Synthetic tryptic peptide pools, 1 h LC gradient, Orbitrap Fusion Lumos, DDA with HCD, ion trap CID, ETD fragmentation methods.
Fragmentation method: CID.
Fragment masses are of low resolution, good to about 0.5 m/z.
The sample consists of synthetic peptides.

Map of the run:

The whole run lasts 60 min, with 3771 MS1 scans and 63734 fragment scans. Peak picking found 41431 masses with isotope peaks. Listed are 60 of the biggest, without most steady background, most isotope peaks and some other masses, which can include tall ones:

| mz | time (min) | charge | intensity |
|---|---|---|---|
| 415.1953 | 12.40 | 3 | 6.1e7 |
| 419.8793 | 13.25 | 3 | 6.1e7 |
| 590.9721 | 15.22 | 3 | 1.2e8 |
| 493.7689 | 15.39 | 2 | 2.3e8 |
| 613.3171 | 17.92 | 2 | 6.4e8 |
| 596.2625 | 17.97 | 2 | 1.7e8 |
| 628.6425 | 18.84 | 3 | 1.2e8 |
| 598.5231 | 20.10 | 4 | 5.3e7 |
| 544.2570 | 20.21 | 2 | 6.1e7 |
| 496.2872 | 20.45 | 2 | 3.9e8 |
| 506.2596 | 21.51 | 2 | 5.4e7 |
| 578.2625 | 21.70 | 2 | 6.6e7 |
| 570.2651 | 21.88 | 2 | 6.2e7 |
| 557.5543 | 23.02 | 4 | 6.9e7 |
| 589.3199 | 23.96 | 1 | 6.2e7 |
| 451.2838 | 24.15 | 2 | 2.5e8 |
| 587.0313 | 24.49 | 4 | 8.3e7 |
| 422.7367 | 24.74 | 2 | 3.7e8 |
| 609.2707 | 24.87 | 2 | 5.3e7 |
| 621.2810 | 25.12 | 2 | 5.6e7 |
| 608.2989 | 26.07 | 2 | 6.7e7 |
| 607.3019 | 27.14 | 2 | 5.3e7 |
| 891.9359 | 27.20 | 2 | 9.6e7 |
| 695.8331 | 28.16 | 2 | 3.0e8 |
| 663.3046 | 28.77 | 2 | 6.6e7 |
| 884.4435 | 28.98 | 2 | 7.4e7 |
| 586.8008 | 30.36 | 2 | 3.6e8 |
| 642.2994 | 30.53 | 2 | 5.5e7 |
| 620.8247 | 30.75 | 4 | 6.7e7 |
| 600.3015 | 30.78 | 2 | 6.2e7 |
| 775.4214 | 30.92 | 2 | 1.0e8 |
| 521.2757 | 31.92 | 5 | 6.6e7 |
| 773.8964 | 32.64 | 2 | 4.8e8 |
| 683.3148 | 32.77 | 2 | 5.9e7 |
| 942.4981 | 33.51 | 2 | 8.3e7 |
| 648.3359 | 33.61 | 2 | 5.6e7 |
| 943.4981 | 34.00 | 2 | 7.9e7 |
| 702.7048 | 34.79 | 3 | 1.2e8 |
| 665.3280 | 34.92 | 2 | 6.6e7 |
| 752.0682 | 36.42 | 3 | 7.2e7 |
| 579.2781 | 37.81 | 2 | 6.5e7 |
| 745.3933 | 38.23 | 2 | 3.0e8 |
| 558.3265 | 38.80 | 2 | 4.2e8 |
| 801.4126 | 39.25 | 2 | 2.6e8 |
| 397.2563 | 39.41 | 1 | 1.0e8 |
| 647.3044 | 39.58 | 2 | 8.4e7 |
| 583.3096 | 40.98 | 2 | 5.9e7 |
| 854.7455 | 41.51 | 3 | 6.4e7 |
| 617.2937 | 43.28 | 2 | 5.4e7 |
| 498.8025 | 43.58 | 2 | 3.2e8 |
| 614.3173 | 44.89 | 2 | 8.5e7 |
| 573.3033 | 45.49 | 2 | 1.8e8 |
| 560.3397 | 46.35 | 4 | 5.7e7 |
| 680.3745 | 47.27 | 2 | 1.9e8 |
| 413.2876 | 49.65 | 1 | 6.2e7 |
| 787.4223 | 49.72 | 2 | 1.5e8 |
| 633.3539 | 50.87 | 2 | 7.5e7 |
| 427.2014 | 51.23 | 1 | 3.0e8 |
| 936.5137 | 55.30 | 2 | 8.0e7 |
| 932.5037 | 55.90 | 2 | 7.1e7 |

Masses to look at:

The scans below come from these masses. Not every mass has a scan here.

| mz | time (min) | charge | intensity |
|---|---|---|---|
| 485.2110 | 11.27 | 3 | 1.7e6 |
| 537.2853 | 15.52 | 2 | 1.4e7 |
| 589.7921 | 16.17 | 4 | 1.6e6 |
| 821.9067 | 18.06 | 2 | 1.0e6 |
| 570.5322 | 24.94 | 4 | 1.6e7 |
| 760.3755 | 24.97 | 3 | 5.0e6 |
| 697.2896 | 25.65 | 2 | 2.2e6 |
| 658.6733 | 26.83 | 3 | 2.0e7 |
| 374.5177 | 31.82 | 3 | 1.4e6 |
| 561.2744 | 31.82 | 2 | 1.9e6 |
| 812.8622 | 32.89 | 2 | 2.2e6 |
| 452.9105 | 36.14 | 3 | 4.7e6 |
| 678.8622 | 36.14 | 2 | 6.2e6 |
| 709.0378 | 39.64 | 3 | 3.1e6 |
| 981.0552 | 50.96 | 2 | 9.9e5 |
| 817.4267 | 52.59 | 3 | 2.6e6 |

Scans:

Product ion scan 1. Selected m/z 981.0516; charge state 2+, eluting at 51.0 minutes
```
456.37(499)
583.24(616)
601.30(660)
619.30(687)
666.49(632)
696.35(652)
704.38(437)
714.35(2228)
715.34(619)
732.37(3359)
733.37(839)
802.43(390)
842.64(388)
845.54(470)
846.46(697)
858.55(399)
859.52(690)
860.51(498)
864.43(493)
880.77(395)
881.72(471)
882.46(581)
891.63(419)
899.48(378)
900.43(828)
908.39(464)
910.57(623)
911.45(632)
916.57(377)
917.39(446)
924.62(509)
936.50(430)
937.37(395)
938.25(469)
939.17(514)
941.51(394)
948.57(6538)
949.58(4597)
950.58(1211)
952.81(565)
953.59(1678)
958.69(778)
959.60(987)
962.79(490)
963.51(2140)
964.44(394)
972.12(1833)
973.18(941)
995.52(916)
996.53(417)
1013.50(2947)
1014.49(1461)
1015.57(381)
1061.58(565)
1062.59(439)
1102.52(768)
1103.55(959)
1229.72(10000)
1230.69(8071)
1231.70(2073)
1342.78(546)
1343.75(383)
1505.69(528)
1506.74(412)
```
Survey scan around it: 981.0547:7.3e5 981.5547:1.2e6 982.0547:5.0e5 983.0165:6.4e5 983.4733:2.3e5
Call: STDLSDIPALPANPIPVIK [90%]
Ions assigned: 456.37 = y4; 601.30 = b6-H2O; 619.30 = b6; 666.49 = y6; 704.38 = a7; 714.35 = b7-H2O; 732.37 = b7; 733.37 = b7 13C; 882.46 = b9-H2O; 900.43 = b9; 948.57 = y9; 949.58 = y9 13C; 972.12 = prec-H2O²⁺; 995.52 = b10-H2O; 996.53 = b10-H2O 13C; 1013.50 = b10; 1014.49 = b10 13C; 1061.58 = y10; 1062.59 = y10 13C; 1229.72 = y12; 1230.69 = y12 13C; 1342.78 = y13; 1343.75 = y13 13C; 1505.69 = b15; 1506.74 = b15 13C

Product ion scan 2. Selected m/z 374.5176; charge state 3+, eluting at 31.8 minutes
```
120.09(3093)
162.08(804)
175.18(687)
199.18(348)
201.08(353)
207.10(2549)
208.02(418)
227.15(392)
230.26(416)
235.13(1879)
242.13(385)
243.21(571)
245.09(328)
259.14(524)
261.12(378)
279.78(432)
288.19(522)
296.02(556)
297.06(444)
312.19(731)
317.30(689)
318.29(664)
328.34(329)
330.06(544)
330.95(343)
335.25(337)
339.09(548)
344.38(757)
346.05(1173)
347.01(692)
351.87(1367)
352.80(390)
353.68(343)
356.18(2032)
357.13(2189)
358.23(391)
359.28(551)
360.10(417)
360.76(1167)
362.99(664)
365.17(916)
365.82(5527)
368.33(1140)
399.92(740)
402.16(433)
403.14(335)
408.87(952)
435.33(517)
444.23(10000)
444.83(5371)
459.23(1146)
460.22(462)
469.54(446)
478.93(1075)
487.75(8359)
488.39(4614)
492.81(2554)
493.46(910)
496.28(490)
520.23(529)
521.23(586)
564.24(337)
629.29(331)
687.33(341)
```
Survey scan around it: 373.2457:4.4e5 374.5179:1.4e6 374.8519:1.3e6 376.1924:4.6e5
Call: FSAEEVFHR [99%]
Ions assigned: 120.09 = immonium F; 175.18 = y1; 207.10 = a2; 235.13 = b2; 312.19 = y2; 408.87 = y6²⁺; 444.23 = y7²⁺; 459.23 = y3; 460.22 = y3 13C; 478.93 = y8-H2O²⁺; 487.75 = y8²⁺; 564.24 = b5; 687.33 = y5

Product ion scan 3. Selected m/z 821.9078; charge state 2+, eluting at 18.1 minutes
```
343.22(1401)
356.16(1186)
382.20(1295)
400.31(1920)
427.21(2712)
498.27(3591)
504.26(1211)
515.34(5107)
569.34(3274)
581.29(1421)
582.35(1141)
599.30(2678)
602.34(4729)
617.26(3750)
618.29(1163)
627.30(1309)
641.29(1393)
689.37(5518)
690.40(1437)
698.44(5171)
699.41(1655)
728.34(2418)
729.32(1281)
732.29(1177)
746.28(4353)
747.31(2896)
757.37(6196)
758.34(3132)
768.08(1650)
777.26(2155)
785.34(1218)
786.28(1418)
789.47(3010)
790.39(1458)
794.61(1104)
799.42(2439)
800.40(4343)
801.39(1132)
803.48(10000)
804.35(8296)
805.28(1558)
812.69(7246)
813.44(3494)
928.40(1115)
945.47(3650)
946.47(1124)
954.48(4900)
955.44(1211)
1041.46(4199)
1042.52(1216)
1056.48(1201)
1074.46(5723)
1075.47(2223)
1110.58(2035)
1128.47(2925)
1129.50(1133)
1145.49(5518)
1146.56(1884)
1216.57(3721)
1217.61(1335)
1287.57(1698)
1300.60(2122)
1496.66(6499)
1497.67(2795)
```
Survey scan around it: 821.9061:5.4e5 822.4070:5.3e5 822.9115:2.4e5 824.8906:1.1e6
Call: AAAAAAAAEQQSSN(deam)GPVK [95%]
Ions assigned: 343.22 = y3; 356.16 = b5; 382.20 = y4-H2O; 400.31 = y4; 427.21 = b6; 498.27 = b7; 515.34 = y5; 569.34 = b8; 602.34 = y6; 689.37 = y7; 690.40 = y7 13C; 698.44 = b9; 699.41 = b9 13C; 799.42 = y8-H2O; 800.40 = y8-NH3; 801.39 = y8-NH3 13C; 812.69 = prec-H2O²⁺; 928.40 = y9-NH3; 945.47 = y9; 946.47 = y9 13C; 954.48 = b11; 955.44 = b11 13C; 1041.46 = b12; 1042.52 = b12 13C; 1056.48 = y10-H2O; 1074.46 = y10; 1075.47 = y10 13C; 1110.58 = b13-H2O; 1128.47 = b13 or y11-NH3; 1145.49 = y11; 1146.56 = y11 13C; 1216.57 = y12; 1217.61 = y12 13C; 1287.57 = y13; 1300.60 = b15; 1496.66 = b17; 1497.67 = b17 13C

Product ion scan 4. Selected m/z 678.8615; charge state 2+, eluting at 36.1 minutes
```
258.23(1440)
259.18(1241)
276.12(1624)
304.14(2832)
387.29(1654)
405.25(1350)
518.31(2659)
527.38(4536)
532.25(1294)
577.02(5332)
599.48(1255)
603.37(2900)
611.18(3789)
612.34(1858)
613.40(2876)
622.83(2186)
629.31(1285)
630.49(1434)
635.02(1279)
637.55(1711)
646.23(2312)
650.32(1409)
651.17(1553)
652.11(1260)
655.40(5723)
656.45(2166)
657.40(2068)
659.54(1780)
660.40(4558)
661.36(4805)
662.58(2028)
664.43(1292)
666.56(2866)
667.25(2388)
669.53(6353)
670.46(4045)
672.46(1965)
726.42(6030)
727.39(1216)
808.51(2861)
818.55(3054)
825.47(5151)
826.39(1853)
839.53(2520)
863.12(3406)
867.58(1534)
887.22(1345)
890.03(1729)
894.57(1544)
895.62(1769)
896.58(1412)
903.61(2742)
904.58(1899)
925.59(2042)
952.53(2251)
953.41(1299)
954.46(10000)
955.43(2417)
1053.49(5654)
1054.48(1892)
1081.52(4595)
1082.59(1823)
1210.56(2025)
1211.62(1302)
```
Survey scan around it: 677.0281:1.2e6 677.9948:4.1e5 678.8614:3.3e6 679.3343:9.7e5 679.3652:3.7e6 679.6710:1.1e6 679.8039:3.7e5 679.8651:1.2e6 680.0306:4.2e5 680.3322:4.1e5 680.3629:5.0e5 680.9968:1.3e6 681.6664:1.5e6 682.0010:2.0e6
Call: GFVVEVAHLEEK [99%]
Ions assigned: 276.12 = y2 or a3; 304.14 = b3; 405.25 = y3; 518.31 = y4; 527.38 = y9²⁺; 532.25 = b5; 577.02 = y10²⁺; 603.37 = a6; 613.40 = b6-H2O; 655.40 = y5; 656.45 = y5 13C; 669.53 = prec-H2O²⁺; 726.42 = y6; 727.39 = y6 13C; 825.47 = y7; 826.39 = y7 13C; 839.53 = b8; 952.53 = b9; 953.41 = b9 13C; 954.46 = y8; 955.43 = y8 13C; 1053.49 = y9; 1054.48 = y9 13C; 1081.52 = b10; 1082.59 = b10 13C; 1210.56 = b11; 1211.62 = b11 13C

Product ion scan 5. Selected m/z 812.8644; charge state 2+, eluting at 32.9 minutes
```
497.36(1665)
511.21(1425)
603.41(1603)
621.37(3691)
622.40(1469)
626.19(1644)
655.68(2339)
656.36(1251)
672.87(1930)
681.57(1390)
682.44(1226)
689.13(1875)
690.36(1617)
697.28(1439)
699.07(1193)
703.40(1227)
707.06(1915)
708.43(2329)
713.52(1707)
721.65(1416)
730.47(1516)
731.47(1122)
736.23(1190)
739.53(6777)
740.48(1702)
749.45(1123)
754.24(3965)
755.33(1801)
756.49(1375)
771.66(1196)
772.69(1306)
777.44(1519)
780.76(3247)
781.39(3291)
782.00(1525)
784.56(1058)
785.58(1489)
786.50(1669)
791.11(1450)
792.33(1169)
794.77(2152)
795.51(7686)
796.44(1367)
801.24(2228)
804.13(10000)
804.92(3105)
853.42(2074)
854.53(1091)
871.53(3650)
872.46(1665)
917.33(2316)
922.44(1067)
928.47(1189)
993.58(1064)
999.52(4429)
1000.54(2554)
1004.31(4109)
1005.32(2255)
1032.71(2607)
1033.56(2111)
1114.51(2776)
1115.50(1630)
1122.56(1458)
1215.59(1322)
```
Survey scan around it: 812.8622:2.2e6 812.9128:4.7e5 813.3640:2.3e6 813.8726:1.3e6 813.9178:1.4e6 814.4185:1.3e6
Call: LHLGTVSYGADTM(ox)DE [99%]
Ions assigned: 511.21 = y4; 603.41 = b6-H2O; 621.37 = b6; 622.40 = b6 13C; 626.19 = y5; 697.28 = y6; 708.43 = b7; 736.23 = y7-H2O; 739.53 = b14²⁺; 754.24 = y7; 755.33 = y7 13C; 804.13 = prec-H2O²⁺; 853.42 = b8-H2O; 854.53 = b8-H2O 13C; 871.53 = b8; 872.46 = b8 13C; 917.33 = y8; 928.47 = b9; 999.52 = b10; 1000.54 = b10 13C; 1004.31 = y9; 1005.32 = y9 13C; 1114.51 = b11; 1115.50 = b11 13C; 1215.59 = b12

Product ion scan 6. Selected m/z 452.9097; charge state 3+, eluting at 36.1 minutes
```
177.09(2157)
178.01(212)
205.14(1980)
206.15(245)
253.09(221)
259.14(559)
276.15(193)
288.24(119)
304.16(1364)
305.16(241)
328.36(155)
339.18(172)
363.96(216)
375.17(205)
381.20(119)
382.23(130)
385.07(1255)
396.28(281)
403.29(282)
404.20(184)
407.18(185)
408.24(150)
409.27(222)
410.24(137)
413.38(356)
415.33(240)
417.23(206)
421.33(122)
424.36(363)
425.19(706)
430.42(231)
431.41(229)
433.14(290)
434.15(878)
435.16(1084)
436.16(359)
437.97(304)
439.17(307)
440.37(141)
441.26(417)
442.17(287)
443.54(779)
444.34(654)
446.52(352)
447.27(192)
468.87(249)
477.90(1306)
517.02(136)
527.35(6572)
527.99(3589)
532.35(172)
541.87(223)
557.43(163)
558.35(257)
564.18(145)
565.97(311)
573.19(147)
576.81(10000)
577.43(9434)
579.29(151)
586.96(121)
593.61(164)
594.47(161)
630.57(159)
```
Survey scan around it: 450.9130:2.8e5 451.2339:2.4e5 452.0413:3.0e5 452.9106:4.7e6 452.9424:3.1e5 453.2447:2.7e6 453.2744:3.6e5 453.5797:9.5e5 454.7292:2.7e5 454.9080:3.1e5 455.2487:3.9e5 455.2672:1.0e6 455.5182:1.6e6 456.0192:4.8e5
The same neutral mass as scan 4, in a different charge state and at about the same time. Shared peaks include that scan's b3, y9²⁺ and y10²⁺.
Call: GFVVEVAHLEEK [99%]
Ions assigned: 177.09 = a2; 205.14 = b2; 304.16 = b3; 385.07 = y10³⁺ or b4-H2O; 403.29 = b4; 413.38 = y7²⁺; 434.15 = y11³⁺; 477.90 = y8²⁺; 527.35 = y9²⁺; 576.81 = y10²⁺

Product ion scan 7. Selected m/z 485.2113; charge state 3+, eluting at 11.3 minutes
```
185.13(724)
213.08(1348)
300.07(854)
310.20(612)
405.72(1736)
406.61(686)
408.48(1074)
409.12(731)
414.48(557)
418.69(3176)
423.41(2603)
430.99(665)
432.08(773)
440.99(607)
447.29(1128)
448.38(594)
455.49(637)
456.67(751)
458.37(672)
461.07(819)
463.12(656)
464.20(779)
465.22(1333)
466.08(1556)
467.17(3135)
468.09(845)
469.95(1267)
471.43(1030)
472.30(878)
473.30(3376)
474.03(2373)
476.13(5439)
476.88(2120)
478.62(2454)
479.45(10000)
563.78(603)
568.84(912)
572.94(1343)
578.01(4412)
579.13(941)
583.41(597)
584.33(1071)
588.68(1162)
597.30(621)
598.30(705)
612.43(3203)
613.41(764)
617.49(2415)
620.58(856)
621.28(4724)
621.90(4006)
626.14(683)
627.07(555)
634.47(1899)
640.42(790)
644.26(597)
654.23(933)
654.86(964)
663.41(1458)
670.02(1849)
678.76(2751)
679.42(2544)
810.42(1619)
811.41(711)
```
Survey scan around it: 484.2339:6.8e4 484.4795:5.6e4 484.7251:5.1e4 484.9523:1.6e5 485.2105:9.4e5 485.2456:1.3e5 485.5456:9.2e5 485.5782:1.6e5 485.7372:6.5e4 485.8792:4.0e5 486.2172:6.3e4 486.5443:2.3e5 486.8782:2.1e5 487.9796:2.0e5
Call: PDSPSC(cam)PEHHYK [99%]
Ions assigned: 185.13 = a2; 213.08 = b2; 300.07 = b3; 310.20 = y2; 405.72 = y6²⁺; 447.29 = y3; 479.45 = prec-H2O³⁺; 572.94 = b10²⁺; 578.01 = y9²⁺; 584.33 = y4; 621.28 = y10²⁺; 644.26 = b6; 654.23 = b11²⁺; 678.76 = y11²⁺; 810.42 = y6; 811.41 = y6 13C

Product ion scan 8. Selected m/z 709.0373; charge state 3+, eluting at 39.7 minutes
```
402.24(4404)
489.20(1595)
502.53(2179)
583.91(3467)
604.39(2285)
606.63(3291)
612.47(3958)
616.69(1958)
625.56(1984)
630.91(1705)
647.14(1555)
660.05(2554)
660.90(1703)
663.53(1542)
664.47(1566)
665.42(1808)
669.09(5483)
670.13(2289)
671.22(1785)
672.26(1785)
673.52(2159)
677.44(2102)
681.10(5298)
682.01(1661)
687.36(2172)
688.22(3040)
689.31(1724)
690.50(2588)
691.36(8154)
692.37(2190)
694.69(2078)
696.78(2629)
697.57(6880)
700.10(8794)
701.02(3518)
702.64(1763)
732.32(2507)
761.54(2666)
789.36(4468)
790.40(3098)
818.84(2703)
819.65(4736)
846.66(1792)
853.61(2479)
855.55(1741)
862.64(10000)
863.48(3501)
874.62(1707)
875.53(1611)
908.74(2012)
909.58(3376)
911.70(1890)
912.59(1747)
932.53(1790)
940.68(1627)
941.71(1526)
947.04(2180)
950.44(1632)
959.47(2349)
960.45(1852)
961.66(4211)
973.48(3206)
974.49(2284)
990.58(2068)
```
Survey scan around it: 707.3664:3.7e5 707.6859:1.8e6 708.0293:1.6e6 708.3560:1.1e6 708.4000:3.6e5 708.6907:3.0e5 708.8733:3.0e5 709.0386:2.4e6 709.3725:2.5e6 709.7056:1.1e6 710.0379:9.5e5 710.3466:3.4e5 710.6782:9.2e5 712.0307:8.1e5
Call: IHEPSAALLAYGIGQDSPTGK [99%]
Ions assigned: 402.24 = y4; 489.20 = y5; 502.53 = b10²⁺; 583.91 = b11²⁺; 604.39 = y6; 612.47 = b12²⁺; 669.09 = b13²⁺; 697.57 = b14²⁺; 732.32 = y7; 761.54 = b15²⁺; 789.36 = y8; 818.84 = b16²⁺; 862.64 = b17²⁺; 932.53 = b9; 959.47 = y10; 961.66 = b19²⁺

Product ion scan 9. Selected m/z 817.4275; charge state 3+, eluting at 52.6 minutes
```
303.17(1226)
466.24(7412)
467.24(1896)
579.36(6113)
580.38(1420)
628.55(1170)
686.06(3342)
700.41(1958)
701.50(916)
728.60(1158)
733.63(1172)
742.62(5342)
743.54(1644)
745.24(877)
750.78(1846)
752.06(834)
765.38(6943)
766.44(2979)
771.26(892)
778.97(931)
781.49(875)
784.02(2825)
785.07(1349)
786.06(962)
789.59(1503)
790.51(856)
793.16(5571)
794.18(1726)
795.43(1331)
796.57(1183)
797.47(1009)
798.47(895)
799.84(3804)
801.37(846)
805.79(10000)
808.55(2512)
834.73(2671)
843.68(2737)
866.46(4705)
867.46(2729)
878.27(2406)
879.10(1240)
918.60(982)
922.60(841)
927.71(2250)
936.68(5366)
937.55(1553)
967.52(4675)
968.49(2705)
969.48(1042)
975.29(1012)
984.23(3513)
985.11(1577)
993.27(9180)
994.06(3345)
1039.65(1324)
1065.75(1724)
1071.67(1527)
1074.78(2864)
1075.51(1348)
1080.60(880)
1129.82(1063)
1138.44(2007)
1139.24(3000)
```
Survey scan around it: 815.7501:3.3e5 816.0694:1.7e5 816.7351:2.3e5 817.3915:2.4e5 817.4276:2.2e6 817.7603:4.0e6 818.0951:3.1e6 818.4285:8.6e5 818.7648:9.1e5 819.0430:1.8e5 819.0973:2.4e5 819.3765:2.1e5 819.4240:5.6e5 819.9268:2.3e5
Call: FPIKDVPLETDDLTTWLYQR [99%]
Ions assigned: 303.17 = y2; 466.24 = y3; 467.24 = y3 13C; 579.36 = y4; 580.38 = y4 13C; 628.55 = b11²⁺; 686.06 = b12²⁺; 700.41 = b6; 701.50 = b6 13C; 742.62 = b13²⁺; 765.38 = y5; 766.44 = y5 13C; 784.02 = b14-H2O²⁺; 793.16 = b14²⁺; 843.68 = b15²⁺; 866.46 = y6; 867.46 = y6 13C; 936.68 = b16²⁺; 967.52 = y7; 968.49 = y7 13C; 984.23 = b17-H2O²⁺; 993.27 = b17²⁺; 1039.65 = b9; 1065.75 = b18-H2O²⁺; 1074.78 = b18²⁺; 1080.60 = y8

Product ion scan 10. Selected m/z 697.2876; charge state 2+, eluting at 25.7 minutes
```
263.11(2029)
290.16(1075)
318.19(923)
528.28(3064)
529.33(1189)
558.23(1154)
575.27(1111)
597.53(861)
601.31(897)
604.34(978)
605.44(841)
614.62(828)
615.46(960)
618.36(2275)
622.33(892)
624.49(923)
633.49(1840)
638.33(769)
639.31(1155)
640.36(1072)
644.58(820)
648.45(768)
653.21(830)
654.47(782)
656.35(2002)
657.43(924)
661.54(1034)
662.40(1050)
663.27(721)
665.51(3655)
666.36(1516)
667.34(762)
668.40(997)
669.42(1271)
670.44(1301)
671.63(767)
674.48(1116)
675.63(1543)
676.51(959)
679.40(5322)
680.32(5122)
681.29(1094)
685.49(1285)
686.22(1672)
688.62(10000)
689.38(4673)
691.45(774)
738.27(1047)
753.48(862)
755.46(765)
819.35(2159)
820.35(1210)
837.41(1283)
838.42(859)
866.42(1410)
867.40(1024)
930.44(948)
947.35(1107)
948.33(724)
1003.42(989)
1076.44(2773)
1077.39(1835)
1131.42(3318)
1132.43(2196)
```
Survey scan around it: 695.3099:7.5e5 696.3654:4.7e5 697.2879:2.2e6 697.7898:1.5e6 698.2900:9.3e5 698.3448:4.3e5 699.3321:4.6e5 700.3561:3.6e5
Call: WMEQYQHQPM(ox) [99%]
Ions assigned: 263.11 = y2; 290.16 = a2; 318.19 = b2; 528.28 = y4; 529.33 = y4 13C; 558.23 = b4-NH3; 575.27 = b4; 604.34 = y9²⁺; 638.33 = y5-H2O; 656.35 = y5; 657.43 = y5 13C; 688.62 = prec-H2O²⁺; 738.27 = b5; 819.35 = y6; 820.35 = y6 13C; 866.42 = b6; 947.35 = y7; 948.33 = y7 13C; 1003.42 = b7; 1076.44 = y8; 1077.39 = y8 13C; 1131.42 = b8; 1132.43 = b8 13C

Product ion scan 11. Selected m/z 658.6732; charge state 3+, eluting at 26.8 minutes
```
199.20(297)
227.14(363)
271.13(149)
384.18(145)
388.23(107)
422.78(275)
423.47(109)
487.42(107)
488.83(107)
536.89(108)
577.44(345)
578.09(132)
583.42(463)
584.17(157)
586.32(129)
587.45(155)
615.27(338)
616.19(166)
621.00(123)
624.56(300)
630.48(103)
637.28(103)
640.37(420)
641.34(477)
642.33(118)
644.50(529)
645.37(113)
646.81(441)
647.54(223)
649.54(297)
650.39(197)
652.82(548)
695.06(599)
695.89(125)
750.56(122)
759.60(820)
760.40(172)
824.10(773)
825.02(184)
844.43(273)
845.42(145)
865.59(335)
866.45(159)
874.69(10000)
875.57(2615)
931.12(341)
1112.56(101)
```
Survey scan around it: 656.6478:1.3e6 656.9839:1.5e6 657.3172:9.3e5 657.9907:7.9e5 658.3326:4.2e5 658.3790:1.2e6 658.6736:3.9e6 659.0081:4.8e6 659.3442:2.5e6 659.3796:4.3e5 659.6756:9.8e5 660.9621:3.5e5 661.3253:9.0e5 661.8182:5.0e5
Call: IITEETGSAVEPSDEIKR [99%]
Ions assigned: 199.20 = a2; 227.14 = b2; 422.78 = y7²⁺; 583.42 = y16³⁺; 644.50 = y12²⁺; 652.82 = prec-H2O³⁺; 695.06 = y13²⁺; 759.60 = y14²⁺; 824.10 = y15²⁺; 844.43 = y7; 845.42 = y7 13C; 865.59 = y16-H2O²⁺; 874.69 = y16²⁺; 931.12 = y17²⁺

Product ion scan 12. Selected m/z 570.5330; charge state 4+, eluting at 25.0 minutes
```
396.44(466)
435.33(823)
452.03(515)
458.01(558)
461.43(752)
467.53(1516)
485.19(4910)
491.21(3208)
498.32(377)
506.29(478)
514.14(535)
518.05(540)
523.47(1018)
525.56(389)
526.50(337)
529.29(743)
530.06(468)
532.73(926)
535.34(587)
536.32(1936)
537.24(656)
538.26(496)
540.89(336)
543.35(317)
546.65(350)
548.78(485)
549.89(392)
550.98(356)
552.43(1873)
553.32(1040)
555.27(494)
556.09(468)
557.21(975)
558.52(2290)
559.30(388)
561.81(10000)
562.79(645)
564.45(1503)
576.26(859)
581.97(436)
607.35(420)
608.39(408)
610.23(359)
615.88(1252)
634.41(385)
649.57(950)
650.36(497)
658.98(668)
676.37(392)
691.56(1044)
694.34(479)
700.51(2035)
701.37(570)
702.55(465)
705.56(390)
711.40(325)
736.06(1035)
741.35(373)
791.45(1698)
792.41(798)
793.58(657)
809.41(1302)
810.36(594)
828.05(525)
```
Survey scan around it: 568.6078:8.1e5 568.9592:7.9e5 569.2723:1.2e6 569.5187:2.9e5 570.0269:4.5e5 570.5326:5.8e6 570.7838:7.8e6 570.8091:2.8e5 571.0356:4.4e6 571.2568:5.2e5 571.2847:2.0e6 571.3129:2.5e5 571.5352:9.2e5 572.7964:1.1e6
Call: LAKQYHPDSGSNTADSATFIR [99%]
Ions assigned: 435.33 = y3; 467.53 = b13³⁺; 491.21 = b14³⁺ or y9²⁺; 536.32 = y4; 537.24 = y4 13C; 558.52 = b16³⁺; 607.35 = y5; 615.88 = b18³⁺; 691.56 = b13-H2O²⁺; 694.34 = y6; 700.51 = b13²⁺; 736.06 = b14²⁺; 741.35 = b6; 791.45 = y7-H2O; 809.41 = y7; 810.36 = y7 13C

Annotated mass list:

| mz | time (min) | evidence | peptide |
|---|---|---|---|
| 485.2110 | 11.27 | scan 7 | PDSPSC(cam)PEHHYK |
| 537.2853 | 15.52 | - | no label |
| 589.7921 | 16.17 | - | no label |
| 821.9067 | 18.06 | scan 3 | AAAAAAAAEQQSSN(deam)GPVK |
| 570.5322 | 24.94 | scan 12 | LAKQYHPDSGSNTADSATFIR |
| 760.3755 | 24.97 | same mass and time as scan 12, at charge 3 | LAKQYHPDSGSNTADSATFIR |
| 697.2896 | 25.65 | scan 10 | WMEQYQHQPM(ox) |
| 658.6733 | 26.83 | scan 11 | IITEETGSAVEPSDEIKR |
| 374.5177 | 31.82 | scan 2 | FSAEEVFHR |
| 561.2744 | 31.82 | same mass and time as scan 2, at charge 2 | FSAEEVFHR |
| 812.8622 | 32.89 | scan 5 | LHLGTVSYGADTM(ox)DE |
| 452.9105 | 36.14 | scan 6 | GFVVEVAHLEEK |
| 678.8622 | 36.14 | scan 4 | GFVVEVAHLEEK |
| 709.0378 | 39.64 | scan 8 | IHEPSAALLAYGIGQDSPTGK |
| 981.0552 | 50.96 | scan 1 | STDLSDIPALPANPIPVIK |
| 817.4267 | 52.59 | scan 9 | FPIKDVPLETDDLTTWLYQR |